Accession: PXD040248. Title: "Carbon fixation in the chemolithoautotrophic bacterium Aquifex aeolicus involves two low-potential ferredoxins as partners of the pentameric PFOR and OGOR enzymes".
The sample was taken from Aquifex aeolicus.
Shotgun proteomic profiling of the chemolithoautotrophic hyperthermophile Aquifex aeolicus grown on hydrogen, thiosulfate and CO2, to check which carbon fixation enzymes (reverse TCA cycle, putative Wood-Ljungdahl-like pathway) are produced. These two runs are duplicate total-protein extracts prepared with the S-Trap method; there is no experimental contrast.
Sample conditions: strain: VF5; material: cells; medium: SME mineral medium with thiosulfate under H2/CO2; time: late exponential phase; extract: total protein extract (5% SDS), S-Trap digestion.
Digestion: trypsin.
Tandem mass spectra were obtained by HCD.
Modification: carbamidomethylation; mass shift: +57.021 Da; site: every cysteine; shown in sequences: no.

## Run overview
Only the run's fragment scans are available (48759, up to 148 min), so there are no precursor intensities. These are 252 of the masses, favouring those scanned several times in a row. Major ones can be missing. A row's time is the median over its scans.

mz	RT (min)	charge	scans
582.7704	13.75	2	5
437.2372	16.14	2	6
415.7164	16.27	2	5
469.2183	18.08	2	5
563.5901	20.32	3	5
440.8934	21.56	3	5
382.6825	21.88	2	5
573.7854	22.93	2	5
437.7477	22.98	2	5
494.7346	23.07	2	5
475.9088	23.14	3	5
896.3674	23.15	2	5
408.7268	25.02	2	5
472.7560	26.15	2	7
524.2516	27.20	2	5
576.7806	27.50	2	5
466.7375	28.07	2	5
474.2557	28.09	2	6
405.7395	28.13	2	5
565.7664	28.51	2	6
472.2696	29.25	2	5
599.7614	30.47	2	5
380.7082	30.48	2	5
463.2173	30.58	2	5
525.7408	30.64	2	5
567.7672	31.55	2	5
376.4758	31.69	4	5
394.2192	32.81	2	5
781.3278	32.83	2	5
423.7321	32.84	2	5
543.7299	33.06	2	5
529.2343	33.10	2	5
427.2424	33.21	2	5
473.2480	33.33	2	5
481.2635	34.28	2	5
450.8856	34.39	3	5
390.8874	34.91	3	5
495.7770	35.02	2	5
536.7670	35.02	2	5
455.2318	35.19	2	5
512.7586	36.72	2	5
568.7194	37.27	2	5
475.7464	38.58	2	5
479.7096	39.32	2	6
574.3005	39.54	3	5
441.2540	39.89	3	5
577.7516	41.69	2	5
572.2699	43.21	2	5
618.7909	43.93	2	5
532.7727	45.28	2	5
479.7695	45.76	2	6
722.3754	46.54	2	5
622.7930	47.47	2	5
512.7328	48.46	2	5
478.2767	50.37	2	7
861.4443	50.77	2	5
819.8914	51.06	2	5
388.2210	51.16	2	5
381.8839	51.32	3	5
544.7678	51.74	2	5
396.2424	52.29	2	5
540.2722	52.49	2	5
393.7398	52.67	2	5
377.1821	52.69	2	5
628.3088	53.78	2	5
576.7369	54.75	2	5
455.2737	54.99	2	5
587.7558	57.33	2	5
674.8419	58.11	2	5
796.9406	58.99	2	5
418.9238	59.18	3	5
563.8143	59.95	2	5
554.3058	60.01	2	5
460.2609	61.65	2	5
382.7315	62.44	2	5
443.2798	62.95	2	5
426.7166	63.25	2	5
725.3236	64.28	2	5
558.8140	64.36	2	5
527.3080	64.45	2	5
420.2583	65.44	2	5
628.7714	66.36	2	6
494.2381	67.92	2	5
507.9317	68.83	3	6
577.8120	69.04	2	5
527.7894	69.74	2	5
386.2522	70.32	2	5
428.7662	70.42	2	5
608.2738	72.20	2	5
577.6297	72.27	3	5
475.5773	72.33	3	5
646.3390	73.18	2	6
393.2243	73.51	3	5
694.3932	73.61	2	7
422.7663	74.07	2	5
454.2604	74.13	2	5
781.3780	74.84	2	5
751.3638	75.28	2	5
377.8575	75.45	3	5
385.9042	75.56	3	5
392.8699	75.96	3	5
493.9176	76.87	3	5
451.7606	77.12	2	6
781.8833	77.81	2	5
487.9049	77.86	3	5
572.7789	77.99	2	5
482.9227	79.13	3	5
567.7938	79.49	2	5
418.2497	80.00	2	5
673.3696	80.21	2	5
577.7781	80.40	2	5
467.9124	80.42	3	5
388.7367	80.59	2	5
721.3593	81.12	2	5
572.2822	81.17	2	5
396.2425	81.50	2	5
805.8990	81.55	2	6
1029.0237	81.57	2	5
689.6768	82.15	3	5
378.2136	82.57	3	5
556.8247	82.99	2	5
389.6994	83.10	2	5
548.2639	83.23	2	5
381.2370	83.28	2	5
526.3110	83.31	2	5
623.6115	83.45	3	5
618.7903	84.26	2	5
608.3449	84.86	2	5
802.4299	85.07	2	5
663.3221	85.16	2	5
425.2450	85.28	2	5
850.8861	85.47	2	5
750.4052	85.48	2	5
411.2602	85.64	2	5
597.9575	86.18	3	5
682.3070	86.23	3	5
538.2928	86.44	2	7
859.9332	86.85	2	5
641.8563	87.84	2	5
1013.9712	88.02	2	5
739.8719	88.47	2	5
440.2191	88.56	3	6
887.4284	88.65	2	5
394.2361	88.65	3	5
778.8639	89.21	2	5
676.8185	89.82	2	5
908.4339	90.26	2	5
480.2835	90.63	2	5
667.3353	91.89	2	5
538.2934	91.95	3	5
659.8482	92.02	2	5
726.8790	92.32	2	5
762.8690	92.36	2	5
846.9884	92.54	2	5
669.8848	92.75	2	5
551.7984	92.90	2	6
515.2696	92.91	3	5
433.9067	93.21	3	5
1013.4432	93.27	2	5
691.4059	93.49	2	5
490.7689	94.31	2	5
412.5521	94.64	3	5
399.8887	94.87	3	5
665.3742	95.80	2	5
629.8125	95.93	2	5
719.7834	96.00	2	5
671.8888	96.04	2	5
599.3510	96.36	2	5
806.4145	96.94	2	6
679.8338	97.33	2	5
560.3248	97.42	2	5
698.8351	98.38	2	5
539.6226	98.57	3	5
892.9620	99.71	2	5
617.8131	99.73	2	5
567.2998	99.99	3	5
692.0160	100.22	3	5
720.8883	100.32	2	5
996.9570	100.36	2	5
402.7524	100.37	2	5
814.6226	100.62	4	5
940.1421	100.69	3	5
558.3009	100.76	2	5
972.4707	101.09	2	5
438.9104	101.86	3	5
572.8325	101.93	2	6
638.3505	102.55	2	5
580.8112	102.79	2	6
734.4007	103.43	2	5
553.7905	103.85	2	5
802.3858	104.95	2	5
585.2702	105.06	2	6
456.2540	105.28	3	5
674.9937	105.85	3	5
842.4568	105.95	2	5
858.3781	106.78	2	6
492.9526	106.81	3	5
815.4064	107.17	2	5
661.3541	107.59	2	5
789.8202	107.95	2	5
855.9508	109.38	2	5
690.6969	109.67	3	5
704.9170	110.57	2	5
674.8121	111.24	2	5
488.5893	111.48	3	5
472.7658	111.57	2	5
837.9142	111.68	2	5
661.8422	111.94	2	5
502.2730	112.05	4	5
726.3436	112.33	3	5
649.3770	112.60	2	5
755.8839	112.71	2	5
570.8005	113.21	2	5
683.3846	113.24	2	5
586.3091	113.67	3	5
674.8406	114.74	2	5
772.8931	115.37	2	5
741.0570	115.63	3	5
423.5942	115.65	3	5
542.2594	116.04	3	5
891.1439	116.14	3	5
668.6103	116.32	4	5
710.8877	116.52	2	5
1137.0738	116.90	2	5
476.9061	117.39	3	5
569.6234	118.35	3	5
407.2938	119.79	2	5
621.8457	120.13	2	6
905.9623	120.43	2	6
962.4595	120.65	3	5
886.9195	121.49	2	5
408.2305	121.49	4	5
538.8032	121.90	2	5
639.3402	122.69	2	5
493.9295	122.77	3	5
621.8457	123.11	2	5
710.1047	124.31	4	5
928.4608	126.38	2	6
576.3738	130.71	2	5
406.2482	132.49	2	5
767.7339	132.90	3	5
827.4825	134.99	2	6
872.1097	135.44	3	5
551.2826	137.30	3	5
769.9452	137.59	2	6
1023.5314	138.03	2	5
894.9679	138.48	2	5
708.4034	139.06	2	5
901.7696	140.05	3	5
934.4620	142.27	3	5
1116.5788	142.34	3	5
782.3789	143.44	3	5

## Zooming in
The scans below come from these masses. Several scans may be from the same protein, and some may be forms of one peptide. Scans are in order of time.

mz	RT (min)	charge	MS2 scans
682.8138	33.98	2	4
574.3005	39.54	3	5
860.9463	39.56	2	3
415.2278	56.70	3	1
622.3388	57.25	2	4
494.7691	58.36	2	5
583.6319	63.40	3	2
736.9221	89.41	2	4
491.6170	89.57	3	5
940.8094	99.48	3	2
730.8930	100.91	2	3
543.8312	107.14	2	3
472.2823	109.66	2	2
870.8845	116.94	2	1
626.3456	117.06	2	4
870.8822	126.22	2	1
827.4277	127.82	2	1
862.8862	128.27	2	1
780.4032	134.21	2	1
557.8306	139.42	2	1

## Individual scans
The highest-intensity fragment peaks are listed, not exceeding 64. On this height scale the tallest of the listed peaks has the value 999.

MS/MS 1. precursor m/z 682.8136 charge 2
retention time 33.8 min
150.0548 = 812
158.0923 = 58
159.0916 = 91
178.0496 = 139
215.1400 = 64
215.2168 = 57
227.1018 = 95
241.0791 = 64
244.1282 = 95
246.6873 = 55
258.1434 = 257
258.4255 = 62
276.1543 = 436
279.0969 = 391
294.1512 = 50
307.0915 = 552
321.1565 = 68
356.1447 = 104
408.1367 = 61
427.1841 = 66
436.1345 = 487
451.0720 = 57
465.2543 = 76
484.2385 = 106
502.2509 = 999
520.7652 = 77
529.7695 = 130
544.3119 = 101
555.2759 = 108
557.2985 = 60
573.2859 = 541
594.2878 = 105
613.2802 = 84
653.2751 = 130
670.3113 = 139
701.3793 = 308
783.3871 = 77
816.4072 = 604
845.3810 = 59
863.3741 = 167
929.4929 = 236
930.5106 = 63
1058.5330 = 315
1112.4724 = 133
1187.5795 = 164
Assignments: none made
Suggested sequence: no peptide assigned

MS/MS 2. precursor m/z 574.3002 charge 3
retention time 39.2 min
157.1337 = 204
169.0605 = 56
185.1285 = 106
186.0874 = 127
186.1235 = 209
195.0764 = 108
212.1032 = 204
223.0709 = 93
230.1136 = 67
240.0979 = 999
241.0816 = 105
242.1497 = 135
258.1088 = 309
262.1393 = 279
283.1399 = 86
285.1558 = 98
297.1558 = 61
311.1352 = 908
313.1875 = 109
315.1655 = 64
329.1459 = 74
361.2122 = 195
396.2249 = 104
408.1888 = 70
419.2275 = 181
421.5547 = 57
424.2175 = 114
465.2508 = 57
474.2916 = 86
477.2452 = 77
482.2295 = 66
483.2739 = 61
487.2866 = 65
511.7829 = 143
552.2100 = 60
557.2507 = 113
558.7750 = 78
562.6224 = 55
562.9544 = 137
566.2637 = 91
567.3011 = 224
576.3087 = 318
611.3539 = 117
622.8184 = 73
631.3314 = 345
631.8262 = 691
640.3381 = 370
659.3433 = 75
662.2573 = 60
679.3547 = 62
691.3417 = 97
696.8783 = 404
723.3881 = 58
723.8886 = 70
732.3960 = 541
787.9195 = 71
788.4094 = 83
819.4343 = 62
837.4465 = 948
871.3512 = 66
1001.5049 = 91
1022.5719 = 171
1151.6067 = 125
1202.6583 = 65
Assignments:
mz,ion
262.14,y2
361.21,y3
474.29,y4
611.35,y5
837.45,y7
419.23,y7^2+
483.27,y8^2+
1022.57,y9
511.78,y9^2+
1151.61,y10
576.31,y10^2+
640.34,y11^2+
696.88,y12^2+
732.40,y13^2+
258.11,b2
329.15,b3
819.43,y7-H2O
567.30,y10-H2O^2+
631.33,y11-H2O^2+
631.83,y11-NH3^2+
723.39,y13-H2O^2+
723.89,y13-NH3^2+
787.92,y14-NH3^2+
240.10,b2-H2O
241.08,b2-NH3
311.14,b3-H2O
424.22,b4-H2O
230.11,a2
157.13,int(AL-CO)
185.13,int(AL)
186.12,int(GK)
242.15,int(LQ)
297.16,int(EGK-H2O)
313.19,int(QAL)
315.17,int(EGK)
477.25,int(PEHI)
691.34,int(PEHIVD)
Suggested sequence: EQALQEGKPEHIVDK (near certain, 99%)

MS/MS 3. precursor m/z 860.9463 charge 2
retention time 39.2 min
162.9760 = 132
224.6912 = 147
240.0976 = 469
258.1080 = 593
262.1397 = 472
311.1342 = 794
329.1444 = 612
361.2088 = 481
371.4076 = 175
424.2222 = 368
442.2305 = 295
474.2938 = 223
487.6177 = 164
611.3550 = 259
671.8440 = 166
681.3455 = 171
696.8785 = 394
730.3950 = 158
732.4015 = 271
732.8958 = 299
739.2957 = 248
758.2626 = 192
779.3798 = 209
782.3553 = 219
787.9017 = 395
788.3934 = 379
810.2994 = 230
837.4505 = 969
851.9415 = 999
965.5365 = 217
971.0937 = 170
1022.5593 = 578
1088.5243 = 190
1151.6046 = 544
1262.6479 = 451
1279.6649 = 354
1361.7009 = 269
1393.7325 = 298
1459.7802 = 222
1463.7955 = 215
Same neutral mass as scan 2, at another charge and at about the same time. Recurring here: that scan's y3, y4, y5, y7, y9, y10, y12^2+ and y13^2+.
Assignments:
mz,ion
262.14,y2
361.21,y3
474.29,y4
611.36,y5
837.45,y7
965.54,y8
1022.56,y9
1151.60,y10
1279.66,y11
696.88,y12^2+
1463.80,y13
732.40,y13^2+
258.11,b2
329.14,b3
442.23,b4
1459.78,b13
730.40,b13^2+
787.90,b14^2+
1262.65,y11-NH3
240.10,b2-H2O
311.13,b3-H2O
424.22,b4-H2O
671.84,b12-H2O^2+
779.38,b14-NH3^2+
851.94,p-H2O^2+
Suggested sequence: EQALQEGKPEHIVDK (near certain, 99%)

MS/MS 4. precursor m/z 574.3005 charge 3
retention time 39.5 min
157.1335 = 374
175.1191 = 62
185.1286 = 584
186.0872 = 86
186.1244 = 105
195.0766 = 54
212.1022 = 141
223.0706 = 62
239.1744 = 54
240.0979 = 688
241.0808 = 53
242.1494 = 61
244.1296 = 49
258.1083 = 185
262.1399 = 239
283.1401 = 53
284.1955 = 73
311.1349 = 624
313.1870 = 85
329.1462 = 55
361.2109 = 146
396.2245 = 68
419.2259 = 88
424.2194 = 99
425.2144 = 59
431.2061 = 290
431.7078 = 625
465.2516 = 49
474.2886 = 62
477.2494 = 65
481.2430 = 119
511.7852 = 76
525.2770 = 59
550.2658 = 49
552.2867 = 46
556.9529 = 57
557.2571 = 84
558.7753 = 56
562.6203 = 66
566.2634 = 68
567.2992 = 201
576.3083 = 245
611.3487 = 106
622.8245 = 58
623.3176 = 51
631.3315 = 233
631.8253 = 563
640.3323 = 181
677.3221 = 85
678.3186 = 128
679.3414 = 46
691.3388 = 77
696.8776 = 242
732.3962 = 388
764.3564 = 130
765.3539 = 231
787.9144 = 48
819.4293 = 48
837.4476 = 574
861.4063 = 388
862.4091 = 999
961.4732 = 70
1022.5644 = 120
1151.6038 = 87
The same precursor as scan 2 and at about the same time. Recurring here: scan 2's y7^2+, y9, y9^2+, y10, y10^2+, y11^2+, y12^2+ and y13^2+.
Assignments:
mz,ion
262.14,y2
361.21,y3
474.29,y4
611.35,y5
837.45,y7
419.23,y7^2+
1022.56,y9
511.79,y9^2+
1151.60,y10
576.31,y10^2+
640.33,y11^2+
696.88,y12^2+
732.40,y13^2+
258.11,b2
329.15,b3
244.13,y2-H2O
819.43,y7-H2O
567.30,y10-H2O^2+
631.33,y11-H2O^2+
631.83,y11-NH3^2+
787.91,y14-NH3^2+
240.10,b2-H2O
241.08,b2-NH3
311.13,b3-H2O
424.22,b4-H2O
186.12,int(GK)
242.15,int(LQ)
313.19,int(QAL)
477.25,int(PEHI)
691.34,int(PEHIVD)
Suggested sequence: EQALQEGKPEHIVDK (near certain, 99%)
Another precursor seems to contribute: AIVPSGASTGER, 2+, precursor 572.80. Ions: y1 175.12, b2 185.13, b3 284.20, y7 677.32, y8 764.36, y9 861.41

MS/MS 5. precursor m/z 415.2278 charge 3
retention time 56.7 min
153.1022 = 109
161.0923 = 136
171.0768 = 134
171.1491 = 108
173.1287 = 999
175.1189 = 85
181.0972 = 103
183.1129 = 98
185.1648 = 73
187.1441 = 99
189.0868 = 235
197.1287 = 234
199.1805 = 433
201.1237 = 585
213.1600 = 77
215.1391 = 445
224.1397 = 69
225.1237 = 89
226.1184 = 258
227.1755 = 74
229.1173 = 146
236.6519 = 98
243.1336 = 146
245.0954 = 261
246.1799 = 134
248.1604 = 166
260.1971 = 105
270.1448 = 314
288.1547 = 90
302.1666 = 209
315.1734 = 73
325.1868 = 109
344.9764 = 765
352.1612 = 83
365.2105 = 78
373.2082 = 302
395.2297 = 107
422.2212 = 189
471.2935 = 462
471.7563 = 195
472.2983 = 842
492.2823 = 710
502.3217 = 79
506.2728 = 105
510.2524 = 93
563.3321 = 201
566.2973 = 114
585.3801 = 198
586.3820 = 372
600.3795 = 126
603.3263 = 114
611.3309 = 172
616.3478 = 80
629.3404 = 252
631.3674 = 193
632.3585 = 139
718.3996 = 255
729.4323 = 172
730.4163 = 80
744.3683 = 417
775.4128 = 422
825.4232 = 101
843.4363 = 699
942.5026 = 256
Assignments:
mz,ion
248.16,y2
395.23,y3
492.28,y4
629.34,y5
315.17,y5^2+
744.37,y6
843.44,y7
422.22,y7^2+
942.50,y8
471.76,y8^2+
201.12,b2
611.33,y5-H2O
825.42,y7-H2O
183.11,b2-H2O
173.13,a2
270.14,int(STV-H2O)
288.15,int(STV)
352.16,int(VDH)
Suggested sequence: ISTVVDHPFTK (near certain, 99%)

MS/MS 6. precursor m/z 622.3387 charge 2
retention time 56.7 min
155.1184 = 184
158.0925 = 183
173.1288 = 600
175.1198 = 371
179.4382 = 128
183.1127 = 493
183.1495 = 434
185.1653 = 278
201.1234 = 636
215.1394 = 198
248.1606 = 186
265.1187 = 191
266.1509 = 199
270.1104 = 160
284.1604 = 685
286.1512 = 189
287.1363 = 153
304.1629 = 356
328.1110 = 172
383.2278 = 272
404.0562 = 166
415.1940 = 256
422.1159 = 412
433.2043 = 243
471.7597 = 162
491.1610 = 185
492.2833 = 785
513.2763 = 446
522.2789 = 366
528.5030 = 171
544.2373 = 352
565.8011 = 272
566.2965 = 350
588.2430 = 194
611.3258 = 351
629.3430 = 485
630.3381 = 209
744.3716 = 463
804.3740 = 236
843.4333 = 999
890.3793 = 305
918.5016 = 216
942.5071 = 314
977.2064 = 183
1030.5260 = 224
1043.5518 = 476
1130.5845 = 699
The same neutral mass as scan 5, at another charge and at about the same time. Shared peaks include scan 5's b2, y2, y4, y5, y6, y7, y8 and y8^2+.
Assignments:
mz,ion
248.16,y2
492.28,y4
629.34,y5
744.37,y6
843.43,y7
942.51,y8
471.76,y8^2+
1043.55,y9
522.28,y9^2+
1130.58,y10
565.80,y10^2+
201.12,b2
611.33,y5-H2O
513.28,y9-H2O^2+
183.11,b2-H2O
284.16,b3-H2O
383.23,b4-H2O
173.13,a2
Suggested sequence: ISTVVDHPFTK (near certain, 99%)

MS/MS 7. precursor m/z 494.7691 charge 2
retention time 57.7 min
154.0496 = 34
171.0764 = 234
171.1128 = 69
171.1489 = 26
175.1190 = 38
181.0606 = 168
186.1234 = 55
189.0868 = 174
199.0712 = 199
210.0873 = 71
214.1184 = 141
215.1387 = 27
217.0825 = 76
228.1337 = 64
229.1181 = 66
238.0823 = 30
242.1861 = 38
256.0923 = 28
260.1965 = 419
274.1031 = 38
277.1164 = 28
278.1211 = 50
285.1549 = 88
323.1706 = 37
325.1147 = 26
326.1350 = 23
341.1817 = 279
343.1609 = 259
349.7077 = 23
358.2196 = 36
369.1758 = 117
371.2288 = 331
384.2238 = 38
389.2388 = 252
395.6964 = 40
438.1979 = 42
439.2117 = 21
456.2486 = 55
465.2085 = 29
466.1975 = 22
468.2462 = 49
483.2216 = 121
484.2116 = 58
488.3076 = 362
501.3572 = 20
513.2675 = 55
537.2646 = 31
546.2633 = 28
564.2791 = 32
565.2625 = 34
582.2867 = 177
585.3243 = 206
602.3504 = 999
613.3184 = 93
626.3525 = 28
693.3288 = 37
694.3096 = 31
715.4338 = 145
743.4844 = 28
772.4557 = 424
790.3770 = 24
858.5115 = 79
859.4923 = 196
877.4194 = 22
Assignments:
mz,ion
260.20,y2
389.24,y3
488.31,y4
602.35,y5
715.43,y6
358.22,y6^2+
772.46,y7
859.49,y8
217.08,b2
274.10,b3
242.19,y2-H2O
371.23,y3-H2O
585.32,y5-NH3
349.71,y6-NH3^2+
199.07,b2-H2O
256.09,b3-H2O
369.18,b4-H2O
483.22,b5-H2O
582.29,b6-H2O
189.09,a2
171.11,int(GL)
186.12,int(NV-CO)
214.12,int(NV)
228.13,int(LN)
229.12,int(VE)
285.15,int(GLN)
343.16,int(NVE)
384.22,int(GLNV)
456.25,int(LNVE)
Suggested sequence: ESGLNVEIK (near certain, 99%)

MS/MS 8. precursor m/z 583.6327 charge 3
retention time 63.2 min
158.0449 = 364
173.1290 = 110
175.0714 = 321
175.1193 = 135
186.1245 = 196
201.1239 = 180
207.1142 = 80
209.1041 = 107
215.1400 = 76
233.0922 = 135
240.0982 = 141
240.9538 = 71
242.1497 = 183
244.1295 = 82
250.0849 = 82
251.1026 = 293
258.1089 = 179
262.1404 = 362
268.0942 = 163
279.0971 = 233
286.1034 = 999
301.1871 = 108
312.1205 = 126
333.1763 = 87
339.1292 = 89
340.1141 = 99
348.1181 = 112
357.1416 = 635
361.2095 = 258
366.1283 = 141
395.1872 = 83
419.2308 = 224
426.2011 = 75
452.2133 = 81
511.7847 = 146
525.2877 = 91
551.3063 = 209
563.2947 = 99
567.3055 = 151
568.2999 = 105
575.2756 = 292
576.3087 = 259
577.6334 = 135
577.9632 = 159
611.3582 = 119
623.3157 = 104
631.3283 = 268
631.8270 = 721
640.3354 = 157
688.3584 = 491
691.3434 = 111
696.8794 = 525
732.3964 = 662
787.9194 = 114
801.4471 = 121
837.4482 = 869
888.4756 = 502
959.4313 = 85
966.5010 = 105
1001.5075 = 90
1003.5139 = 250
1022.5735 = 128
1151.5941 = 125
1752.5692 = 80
Against scan 4, the neutral mass is about 28.00 Da heavier. Shared peaks include scan 4's y7^2+, y9, y9^2+, y10, y10^2+, y11^2+, y12^2+ and y13^2+. Shifted by that mass: scan 4's b2 to 286.10, b3 to 357.14.
Assignments:
mz,ion
262.14,y2
361.21,y3
611.36,y5
837.45,y7
419.23,y7^2+
1022.57,y9
511.78,y9^2+
1151.59,y10
576.31,y10^2+
640.34,y11^2+
696.88,y12^2+
732.40,y13^2+
158.04,b1
286.10,b2
357.14,b3
244.13,y2-H2O
567.31,y10-H2O^2+
631.33,y11-H2O^2+
631.83,y11-NH3^2+
688.36,y12-NH3^2+
787.92,y14-NH3^2+
268.09,b2-H2O
339.13,b3-H2O
340.11,b3-NH3
452.21,b4-H2O
258.11,a2
577.63,p-H2O^3+
577.96,p-NH3^3+
186.12,int(GK)
242.15,int(LQ)
691.34,int(PEHIVD)
Suggested sequence: [Formyl]-EQALQEGKPEHIVDK (very likely, 85%)

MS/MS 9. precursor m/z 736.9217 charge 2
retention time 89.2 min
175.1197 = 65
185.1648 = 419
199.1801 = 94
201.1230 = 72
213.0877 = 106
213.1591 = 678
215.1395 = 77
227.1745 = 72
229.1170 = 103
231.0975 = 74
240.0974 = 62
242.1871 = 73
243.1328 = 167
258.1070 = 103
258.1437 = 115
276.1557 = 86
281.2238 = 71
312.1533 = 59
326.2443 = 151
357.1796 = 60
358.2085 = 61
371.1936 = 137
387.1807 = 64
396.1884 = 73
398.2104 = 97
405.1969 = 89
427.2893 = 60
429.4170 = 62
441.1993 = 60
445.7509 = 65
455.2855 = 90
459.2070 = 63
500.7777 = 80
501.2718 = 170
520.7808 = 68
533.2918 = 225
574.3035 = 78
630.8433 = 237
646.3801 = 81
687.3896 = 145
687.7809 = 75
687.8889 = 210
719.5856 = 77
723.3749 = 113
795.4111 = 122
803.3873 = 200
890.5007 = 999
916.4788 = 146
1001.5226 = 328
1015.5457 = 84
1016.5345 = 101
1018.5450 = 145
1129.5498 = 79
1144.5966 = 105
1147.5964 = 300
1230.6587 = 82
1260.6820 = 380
Assignments:
mz,ion
276.16,y2
405.20,y3
533.29,y4
646.38,y5
890.50,y7
445.75,y7^2+
1018.55,y8
1147.60,y9
574.30,y9^2+
1260.68,y10
630.84,y10^2+
687.39,y11^2+
213.16,b2
326.24,b3
455.29,b4
258.14,y2-H2O
387.18,y3-H2O
1001.52,y8-NH3
500.78,y8-H2O^2+
501.27,y8-NH3^2+
185.16,a2
427.29,a4
199.18,int(LL-CO)
215.14,int(LE-CO)
227.17,int(LL)
240.10,int(EQ-H2O)
242.19,int(IK)
243.13,int(LE)
258.11,int(EQ)
371.19,int(LEQ)
687.89,y11^2+ isotope
Suggested sequence: VLLEQPFIKEEK (near certain, 99%)

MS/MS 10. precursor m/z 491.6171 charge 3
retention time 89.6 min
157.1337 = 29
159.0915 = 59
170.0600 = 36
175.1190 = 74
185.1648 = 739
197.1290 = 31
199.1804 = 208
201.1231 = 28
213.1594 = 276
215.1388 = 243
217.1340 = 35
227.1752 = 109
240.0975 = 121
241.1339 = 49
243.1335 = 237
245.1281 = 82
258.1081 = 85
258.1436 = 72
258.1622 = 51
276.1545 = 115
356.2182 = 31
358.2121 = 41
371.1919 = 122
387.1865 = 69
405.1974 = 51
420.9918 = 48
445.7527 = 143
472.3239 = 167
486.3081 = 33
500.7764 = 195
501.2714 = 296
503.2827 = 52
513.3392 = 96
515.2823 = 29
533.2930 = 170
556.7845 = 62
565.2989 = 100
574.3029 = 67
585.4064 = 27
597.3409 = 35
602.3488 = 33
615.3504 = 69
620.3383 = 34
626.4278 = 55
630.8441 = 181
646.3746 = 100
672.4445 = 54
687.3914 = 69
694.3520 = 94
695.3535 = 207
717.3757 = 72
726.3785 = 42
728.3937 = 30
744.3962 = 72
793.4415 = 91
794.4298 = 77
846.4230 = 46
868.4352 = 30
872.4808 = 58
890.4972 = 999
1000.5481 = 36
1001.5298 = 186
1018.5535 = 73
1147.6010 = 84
Same neutral mass as scan 9, in a different charge state and at about the same time. Shared peaks include that scan's y5, y7, y7^2+, y8, y9, y9^2+, y10^2+ and y11^2+.
Assignments:
mz,ion
276.15,y2
405.20,y3
533.29,y4
646.37,y5
793.44,y6
890.50,y7
445.75,y7^2+
1018.55,y8
1147.60,y9
574.30,y9^2+
630.84,y10^2+
687.39,y11^2+
213.16,b2
258.14,y2-H2O
387.19,y3-H2O
515.28,y4-H2O
872.48,y7-H2O
1000.55,y8-H2O
1001.53,y8-NH3
500.78,y8-H2O^2+
501.27,y8-NH3^2+
565.30,y9-H2O^2+
185.16,a2
199.18,int(LL-CO)
215.14,int(LE-CO)
217.13,int(PF-CO)
227.18,int(LL)
240.10,int(EQ-H2O)
243.13,int(LE)
245.13,int(PF)
258.11,int(EQ)
356.22,int(LLE)
358.21,int(PFI)
371.19,int(LEQ)
486.31,int(PFIK)
615.35,int(PFIKE)
744.40,int(PFIKEE)
Suggested sequence: VLLEQPFIKEEK (near certain, 99%)

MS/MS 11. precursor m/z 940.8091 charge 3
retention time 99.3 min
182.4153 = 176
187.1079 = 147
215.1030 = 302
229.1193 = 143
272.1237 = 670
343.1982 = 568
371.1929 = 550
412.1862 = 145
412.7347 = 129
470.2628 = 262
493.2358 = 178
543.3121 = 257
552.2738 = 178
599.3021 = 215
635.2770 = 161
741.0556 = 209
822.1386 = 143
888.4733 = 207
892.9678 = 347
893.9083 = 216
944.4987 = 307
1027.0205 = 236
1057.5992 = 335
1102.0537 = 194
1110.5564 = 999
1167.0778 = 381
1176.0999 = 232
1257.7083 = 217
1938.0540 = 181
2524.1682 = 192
Assignments: none made
Suggested sequence: unknown
Some peaks fit a peptide that may have been co-isolated: DVGVVEPANYNSSTQTVISGEKPAVEK, 3+, precursor 940.14. Ions: b2 215.10, b3 272.12, b4 371.19, b5 470.26, y5 543.31, b6 599.30, y9 944.50, y12 1257.71

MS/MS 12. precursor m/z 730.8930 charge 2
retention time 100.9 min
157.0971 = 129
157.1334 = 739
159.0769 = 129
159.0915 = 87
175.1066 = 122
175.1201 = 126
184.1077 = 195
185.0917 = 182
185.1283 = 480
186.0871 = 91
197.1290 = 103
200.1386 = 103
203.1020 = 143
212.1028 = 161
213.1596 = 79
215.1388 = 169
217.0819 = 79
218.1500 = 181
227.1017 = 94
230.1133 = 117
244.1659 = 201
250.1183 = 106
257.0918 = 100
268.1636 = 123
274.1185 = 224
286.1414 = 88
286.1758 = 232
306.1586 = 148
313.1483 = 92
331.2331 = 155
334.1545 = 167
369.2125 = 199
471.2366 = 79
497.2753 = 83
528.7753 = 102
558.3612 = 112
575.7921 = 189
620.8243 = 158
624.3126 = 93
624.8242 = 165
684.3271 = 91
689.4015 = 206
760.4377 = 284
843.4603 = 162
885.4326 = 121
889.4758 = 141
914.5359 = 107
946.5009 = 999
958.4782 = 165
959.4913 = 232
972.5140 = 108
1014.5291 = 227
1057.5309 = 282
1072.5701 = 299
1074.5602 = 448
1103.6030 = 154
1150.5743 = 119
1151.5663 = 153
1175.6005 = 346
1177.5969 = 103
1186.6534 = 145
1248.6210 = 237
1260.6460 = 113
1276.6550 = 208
Assignments:
mz,ion
218.15,y2
331.23,y3
558.36,y5
689.40,y6
760.44,y7
889.48,y8
946.50,y9
1074.56,y10
1175.60,y11
1276.66,y12
185.13,b2
286.18,b3
200.14,y2-H2O
1057.53,y10-NH3
528.78,y10-H2O^2+
268.16,b3-H2O
369.21,b4-H2O
497.28,b5-H2O
157.13,a2
175.11,int(TT-CO)
185.09,int(TT-H2O)
186.09,int(QG)
197.13,int(IT-H2O)
203.10,int(TT)
212.10,int(TQ-H2O)
215.14,int(IT)
230.11,int(TQ)
Suggested sequence: AITTQGEAMNLLAK (near certain, 99%)

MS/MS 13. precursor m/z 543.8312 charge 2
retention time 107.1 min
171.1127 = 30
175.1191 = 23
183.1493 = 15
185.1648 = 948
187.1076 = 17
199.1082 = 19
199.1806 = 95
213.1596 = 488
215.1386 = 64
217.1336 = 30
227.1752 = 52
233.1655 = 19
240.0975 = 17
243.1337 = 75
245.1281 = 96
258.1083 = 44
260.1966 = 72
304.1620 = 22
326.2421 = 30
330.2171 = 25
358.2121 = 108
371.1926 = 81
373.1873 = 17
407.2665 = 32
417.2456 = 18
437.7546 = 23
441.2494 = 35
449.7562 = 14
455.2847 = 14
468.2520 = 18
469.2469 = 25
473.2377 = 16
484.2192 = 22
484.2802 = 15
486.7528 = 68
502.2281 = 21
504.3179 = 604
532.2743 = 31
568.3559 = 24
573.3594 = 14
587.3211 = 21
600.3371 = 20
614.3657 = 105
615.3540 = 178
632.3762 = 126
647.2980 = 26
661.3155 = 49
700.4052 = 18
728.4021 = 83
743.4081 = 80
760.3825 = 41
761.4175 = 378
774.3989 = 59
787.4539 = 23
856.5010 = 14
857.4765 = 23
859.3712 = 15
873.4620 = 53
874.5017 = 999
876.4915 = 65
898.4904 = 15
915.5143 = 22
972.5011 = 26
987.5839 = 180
Against scan 9, this peptide measures about 386.18 Da lighter. Shared peaks include that scan's b2, b3 and b4. Moved by the same mass: scan 9's y5 to 260.20 (y2 here), y7 to 504.32 (y4 here), y8 to 632.38 (y5 here), y9 to 761.42 (y6 here), y10 to 874.50 (y7 here).
Assignments:
mz,ion
260.20,y2
407.27,y3
504.32,y4
632.38,y5
761.42,y6
874.50,y7
437.75,y7^2+
987.58,y8
213.16,b2
326.24,b3
455.28,b4
615.35,y5-NH3
743.41,y6-H2O
857.48,y7-NH3
185.16,a2
199.18,int(LL-CO)
215.14,int(LE-CO)
217.13,int(PF-CO)
227.18,int(LL)
240.10,int(EQ-H2O)
243.13,int(LE)
245.13,int(PF)
258.11,int(EQ)
358.21,int(PFI)
371.19,int(LEQ)
373.19,int(QPF)
502.23,int(EQPF)
Suggested sequence: VLLEQPFIK (near certain, 99%)

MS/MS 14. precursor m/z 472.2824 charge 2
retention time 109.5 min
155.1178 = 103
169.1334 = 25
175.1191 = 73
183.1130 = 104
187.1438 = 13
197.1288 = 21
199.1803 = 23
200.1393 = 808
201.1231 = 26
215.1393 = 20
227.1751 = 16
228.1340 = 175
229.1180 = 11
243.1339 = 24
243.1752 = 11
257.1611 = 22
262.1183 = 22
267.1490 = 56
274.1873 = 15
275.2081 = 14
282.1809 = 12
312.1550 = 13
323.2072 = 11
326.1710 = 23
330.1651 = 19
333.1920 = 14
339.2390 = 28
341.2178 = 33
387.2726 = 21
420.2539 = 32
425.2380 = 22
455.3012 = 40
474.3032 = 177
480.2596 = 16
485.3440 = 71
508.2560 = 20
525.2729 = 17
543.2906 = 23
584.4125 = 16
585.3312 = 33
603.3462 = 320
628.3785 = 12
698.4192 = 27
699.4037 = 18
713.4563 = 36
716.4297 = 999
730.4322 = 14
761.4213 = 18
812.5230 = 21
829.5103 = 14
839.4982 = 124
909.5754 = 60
Assignments:
mz,ion
175.12,y1
274.19,y2
387.27,y3
474.30,y4
603.35,y5
716.43,y6
829.51,y7
228.13,b2
341.22,b3
257.16,y2-NH3
585.33,y5-H2O
698.42,y6-H2O
699.40,y6-NH3
323.21,b3-H2O
200.14,a2
183.11,int(SL-H2O)
199.18,int(IL-CO)
201.12,int(SL)
215.14,int(LE-CO)
227.18,int(IL)
243.13,int(LE)
312.16,int(LES-H2O)
330.17,int(LES)
Suggested sequence: NILESLVR (near certain, 99%)
Another precursor seems to contribute: FFGGVPVEVPLKK, 3+, precursor 472.95. Ions: y2 275.21, y4 485.34, b5 508.26, y5 584.41, y6 713.46, y7 812.52, y8 909.58

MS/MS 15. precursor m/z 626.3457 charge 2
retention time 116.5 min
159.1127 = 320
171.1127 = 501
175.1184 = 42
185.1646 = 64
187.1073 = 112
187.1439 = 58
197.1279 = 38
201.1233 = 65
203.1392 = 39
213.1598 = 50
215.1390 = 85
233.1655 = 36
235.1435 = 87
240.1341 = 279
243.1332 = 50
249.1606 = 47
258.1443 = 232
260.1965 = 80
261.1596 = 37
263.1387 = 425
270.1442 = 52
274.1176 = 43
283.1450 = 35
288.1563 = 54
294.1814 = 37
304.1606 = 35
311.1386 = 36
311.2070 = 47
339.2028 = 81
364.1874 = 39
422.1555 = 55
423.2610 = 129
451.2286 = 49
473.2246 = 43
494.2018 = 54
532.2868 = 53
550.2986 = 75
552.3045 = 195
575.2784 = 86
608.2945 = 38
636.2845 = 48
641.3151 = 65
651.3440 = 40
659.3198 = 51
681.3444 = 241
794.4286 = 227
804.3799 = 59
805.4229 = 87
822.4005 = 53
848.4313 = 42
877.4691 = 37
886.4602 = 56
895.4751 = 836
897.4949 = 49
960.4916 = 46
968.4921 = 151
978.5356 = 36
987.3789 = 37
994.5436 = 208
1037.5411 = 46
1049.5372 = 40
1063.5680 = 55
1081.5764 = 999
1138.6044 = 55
Assignments:
mz,ion
260.20,y2
423.26,y3
552.30,y4
681.34,y5
794.43,y6
895.48,y7
994.54,y8
1081.58,y9
171.11,b2
258.14,b3
877.47,y7-H2O
1063.57,y9-H2O
532.29,y9-H2O^2+
240.13,b3-H2O
339.20,b4-H2O
159.11,int(VS-CO)
187.11,int(VS)
187.14,int(TL-CO)
197.13,int(TL-H2O)
201.12,int(VT)
215.14,int(TL)
243.13,int(LE)
270.14,int(SVT-H2O)
288.16,int(SVT)
422.16,int(EEY)
473.22,int(TLEE)
Suggested sequence: AVSVTLEEYLK (near certain, 99%)

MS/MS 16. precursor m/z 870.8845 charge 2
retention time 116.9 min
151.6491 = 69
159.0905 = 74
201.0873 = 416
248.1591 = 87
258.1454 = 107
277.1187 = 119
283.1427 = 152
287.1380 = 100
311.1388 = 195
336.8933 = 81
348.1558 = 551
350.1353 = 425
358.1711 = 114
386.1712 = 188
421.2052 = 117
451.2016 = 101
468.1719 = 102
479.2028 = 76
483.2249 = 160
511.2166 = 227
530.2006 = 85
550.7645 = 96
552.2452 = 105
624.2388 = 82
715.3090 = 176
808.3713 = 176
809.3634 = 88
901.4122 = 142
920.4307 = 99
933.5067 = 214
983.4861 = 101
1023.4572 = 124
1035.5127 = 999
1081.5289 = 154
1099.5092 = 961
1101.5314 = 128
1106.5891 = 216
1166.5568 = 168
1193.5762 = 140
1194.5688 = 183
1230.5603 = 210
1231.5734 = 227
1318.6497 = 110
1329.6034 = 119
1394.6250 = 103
Assignments:
mz,ion
451.20,y3
552.25,y4
715.31,y5
901.41,y7
1099.51,y9
1230.56,y10
201.09,b2
348.16,b3
511.22,b4
1035.51,y9-CH4SO
1166.56,y10-CH4SO
483.22,a4
1231.57,y10 isotope
Suggested sequence: AEFYMPTSVYTEM[Oxidation]R (near certain, 99%)

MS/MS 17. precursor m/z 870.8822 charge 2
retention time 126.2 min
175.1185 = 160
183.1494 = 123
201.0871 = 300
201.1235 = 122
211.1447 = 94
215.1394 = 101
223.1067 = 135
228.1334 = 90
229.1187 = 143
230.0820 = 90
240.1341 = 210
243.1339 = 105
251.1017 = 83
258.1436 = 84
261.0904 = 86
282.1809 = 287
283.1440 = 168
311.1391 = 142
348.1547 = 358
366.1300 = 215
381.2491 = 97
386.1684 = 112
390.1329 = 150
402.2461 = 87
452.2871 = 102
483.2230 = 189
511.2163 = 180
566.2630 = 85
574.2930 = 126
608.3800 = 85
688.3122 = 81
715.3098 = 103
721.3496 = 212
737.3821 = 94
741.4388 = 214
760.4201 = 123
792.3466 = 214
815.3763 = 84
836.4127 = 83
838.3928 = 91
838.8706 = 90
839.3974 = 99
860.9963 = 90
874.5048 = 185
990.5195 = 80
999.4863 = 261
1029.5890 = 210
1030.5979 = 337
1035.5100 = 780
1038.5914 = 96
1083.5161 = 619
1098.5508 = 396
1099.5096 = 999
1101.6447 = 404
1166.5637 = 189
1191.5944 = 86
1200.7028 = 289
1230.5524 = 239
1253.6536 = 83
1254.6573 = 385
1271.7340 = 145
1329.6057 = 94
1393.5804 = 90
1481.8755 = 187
Same precursor as scan 16, but 9 min later. Shared peaks include that scan's b2, b3, b4, y5, y9 and y10.
Assignments:
mz,ion
175.12,y1
715.31,y5
1099.51,y9
1230.55,y10
201.09,b2
348.15,b3
511.22,b4
1035.51,y9-CH4SO
688.31,y11-H2O^2+
483.22,a4
Suggested sequence: AEFYMPTSVYTEM[Oxidation]R (very likely, 85%)

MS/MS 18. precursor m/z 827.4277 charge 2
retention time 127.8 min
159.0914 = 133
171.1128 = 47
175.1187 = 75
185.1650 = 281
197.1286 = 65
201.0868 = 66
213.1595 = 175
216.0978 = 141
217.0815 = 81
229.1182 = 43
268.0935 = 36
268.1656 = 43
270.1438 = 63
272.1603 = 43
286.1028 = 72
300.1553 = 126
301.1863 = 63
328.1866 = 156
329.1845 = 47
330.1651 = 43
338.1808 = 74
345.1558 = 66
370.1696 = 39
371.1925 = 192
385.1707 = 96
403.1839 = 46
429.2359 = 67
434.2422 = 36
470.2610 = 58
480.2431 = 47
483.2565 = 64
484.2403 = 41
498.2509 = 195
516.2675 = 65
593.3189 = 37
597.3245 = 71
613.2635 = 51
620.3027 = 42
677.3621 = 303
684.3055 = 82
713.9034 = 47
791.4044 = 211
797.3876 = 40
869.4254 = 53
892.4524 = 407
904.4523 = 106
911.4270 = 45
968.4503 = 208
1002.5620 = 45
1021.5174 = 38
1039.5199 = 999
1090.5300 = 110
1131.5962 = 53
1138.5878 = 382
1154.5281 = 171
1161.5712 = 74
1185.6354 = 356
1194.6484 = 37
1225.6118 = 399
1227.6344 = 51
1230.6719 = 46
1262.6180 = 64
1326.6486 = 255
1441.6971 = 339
Assignments:
mz,ion
175.12,y1
338.18,y2
677.36,y5
791.40,y6
892.45,y7
1039.52,y8
1138.59,y9
1225.61,y10
1441.70,y12
213.16,b2
328.19,b3
429.24,b4
516.27,b5
434.24,y3-NH3
1021.52,y8-H2O
498.25,b5-H2O
597.32,b6-H2O
185.17,a2
216.10,int(TN)
217.08,int(DT)
229.12,int(LD)
330.17,int(LDT)
403.18,int(DTSV)
Suggested sequence: VLDTSVFTNPEIYR (near certain, 99%)

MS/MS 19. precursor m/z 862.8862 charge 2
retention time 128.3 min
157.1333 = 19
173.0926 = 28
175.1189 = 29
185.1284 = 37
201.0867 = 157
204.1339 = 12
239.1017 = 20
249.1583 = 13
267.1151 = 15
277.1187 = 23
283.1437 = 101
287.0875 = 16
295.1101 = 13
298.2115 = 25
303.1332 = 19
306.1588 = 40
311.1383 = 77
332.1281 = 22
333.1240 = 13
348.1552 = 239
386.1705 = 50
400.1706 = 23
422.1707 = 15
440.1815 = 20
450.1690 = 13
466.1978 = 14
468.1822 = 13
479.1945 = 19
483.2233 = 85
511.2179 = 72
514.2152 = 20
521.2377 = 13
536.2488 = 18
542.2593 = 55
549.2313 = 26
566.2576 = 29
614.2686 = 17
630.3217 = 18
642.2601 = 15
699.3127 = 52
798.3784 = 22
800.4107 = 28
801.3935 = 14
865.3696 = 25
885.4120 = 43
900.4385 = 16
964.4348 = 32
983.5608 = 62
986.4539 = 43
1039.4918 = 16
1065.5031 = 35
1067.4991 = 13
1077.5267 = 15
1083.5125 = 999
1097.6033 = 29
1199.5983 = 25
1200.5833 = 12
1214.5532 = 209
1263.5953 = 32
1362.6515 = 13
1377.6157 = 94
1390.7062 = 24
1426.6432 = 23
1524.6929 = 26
Compared with scan 17, the neutral mass is about 15.99 Da lighter. Recurring here: that scan's b2, b3, b4 and y1. Moved by the same mass: that scan's y5 to 699.31, y9 to 1083.51, y10 to 1214.55.
Assignments:
mz,ion
175.12,y1
306.16,y2
536.25,y4
699.31,y5
798.38,y6
885.41,y7
986.45,y8
1083.51,y9
542.26,y9^2+
1214.55,y10
1377.62,y11
1524.69,y12
201.09,b2
348.16,b3
511.22,b4
642.26,b5
1065.50,y9-H2O
173.09,a2
483.22,a4
267.12,int(YM-CO)
277.12,int(EF)
283.14,int(FY-CO)
295.11,int(YM)
311.14,int(FY)
422.17,int(EFY-H2O)
440.18,int(EFY)
Suggested sequence: AEFYMPTSVYTEMR (near certain, 99%)
Another precursor seems to contribute: ALLYGEIVDEEVAM[Oxidation]R, 2+, precursor 862.43. Ions: b2 185.13, b3 298.21, y7 865.37, y8 964.43, y9 1077.53, y11 1263.60, y12 1426.64

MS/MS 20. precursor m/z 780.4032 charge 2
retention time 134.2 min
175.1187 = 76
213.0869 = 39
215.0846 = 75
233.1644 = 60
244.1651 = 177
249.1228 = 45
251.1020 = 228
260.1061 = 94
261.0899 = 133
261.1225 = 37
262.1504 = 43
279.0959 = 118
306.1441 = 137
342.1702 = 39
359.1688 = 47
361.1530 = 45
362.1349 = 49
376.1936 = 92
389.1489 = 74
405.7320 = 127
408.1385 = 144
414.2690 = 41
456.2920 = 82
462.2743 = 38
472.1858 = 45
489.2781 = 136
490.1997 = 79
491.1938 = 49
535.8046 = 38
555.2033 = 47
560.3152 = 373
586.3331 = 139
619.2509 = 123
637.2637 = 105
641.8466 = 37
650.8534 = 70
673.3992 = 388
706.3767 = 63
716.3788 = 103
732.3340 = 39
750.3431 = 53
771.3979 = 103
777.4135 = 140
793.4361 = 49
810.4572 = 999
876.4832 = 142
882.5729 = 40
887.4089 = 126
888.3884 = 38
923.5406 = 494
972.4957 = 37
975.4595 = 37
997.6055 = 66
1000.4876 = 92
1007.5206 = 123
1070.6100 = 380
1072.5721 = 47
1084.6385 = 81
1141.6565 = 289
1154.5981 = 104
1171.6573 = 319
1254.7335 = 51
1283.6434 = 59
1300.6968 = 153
Assignments:
mz,ion
175.12,y1
262.15,y2
376.19,y3
489.28,y4
560.32,y5
673.40,y6
810.46,y7
405.73,y7^2+
923.54,y8
462.27,y8^2+
1070.61,y9
535.80,y9^2+
1171.66,y10
586.33,y10^2+
1300.70,y11
650.85,y11^2+
716.38,y12^2+
260.11,b3
389.15,b4
490.20,b5
637.26,b6
750.34,b7
887.41,b8
1000.49,b9
359.17,y3-NH3
793.44,y7-NH3
641.85,y11-H2O^2+
472.19,b5-H2O
619.25,b6-H2O
732.33,b7-H2O
361.15,a4
972.50,a9
771.40,p-H2O^2+
249.12,int(TF)
261.09,int(ME)
362.13,int(MET)
Suggested sequence: GAMETFIHLALNSR (near certain, 99%)
Another precursor seems to contribute: DYEFMVAYEGLPK, 2+, precursor 781.37. Ions: y2 244.17, b2 279.10, b3 408.14, y4 414.27, y6 706.38, y7 777.41, y8 876.48, y9 1007.52, y10 1154.60

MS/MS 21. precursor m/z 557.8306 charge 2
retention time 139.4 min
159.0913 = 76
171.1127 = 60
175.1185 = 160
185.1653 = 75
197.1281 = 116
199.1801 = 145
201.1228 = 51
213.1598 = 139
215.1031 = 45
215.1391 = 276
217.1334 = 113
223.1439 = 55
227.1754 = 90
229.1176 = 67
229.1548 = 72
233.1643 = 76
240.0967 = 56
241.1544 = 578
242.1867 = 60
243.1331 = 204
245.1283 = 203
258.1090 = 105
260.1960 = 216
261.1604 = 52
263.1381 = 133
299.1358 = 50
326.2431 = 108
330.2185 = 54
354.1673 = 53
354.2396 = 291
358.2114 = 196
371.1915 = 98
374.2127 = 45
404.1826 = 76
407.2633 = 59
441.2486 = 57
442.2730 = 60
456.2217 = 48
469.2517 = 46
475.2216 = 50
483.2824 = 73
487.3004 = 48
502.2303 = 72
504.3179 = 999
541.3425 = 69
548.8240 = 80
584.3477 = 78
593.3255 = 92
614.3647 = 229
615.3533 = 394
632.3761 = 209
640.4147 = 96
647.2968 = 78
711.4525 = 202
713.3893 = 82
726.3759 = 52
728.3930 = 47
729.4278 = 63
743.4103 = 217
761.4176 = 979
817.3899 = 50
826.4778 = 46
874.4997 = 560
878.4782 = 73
Against scan 13, the neutral mass is about 28.00 Da heavier. Shared peaks include scan 13's y2, y3, y4, y5, y6 and y7. Moved by the same mass: scan 13's b2 to 241.15, b3 to 354.24, b4 to 483.28.
Assignments:
mz,ion
260.20,y2
407.26,y3
504.32,y4
632.38,y5
761.42,y6
874.50,y7
241.15,b2
354.24,b3
483.28,b4
242.19,y2-H2O
615.35,y5-NH3
743.41,y6-H2O
223.14,b2-H2O
593.33,b5-H2O
213.16,a2
326.24,a3
548.82,p-H2O^2+
199.18,int(LL-CO)
215.14,int(LE-CO)
217.13,int(PF-CO)
227.18,int(LL)
233.16,int(FI-CO)
240.10,int(EQ-H2O)
243.13,int(LE)
245.13,int(PF)
258.11,int(EQ)
261.16,int(FI)
358.21,int(PFI)
371.19,int(LEQ)
502.23,int(EQPF)
Suggested sequence: [Formyl]-VLLEQPFIK (very likely, 85%)

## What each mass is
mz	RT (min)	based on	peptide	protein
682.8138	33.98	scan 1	unassigned	-
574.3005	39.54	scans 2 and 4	EQALQEGKPEHIVDK	tsf
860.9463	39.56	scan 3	EQALQEGKPEHIVDK	tsf
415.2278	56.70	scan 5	ISTVVDHPFTK	tolQ
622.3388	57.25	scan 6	ISTVVDHPFTK	tolQ
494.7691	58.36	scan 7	ESGLNVEIK	tsf
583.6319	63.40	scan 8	[Formyl]-EQALQEGKPEHIVDK	tsf
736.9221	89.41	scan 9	VLLEQPFIKEEK	tsf
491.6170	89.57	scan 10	VLLEQPFIKEEK	tsf
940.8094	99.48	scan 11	unassigned	-
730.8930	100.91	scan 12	AITTQGEAMNLLAK	tolQ
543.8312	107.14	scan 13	VLLEQPFIK	tsf
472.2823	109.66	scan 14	NILESLVR	aq_880
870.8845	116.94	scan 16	AEFYMPTSVYTEM[Oxidation]R	aq_880
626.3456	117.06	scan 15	AVSVTLEEYLK	tolQ
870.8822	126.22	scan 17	AEFYMPTSVYTEM[Oxidation]R	aq_880
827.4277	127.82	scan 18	VLDTSVFTNPEIYR	aq_880
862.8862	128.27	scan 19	AEFYMPTSVYTEMR	aq_880
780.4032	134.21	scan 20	GAMETFIHLALNSR	aq_880
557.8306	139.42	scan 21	[Formyl]-VLLEQPFIK	tsf

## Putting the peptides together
- Scans 2, 3, 4, 7, 8, 9, 10, 13 and 21: 4 peptides of Elongation factor Ts (tsf, O66930). These scans cover residues 224-238, 252-263 and 272-280 of its 290 residues.
- Scans 5, 6, 12 and 15: 3 peptides of TolQ-like protein (tolQ, O67795). These scans cover residues 64-85 and 142-155 of its 204 residues.
- Scans 14, 16, 17, 18, 19 and 20: 4 peptides of RNA-free ribonuclease P (aq_880, O67035). These scans cover residues 5-18, 26-53 and 182-189 of its 192 residues.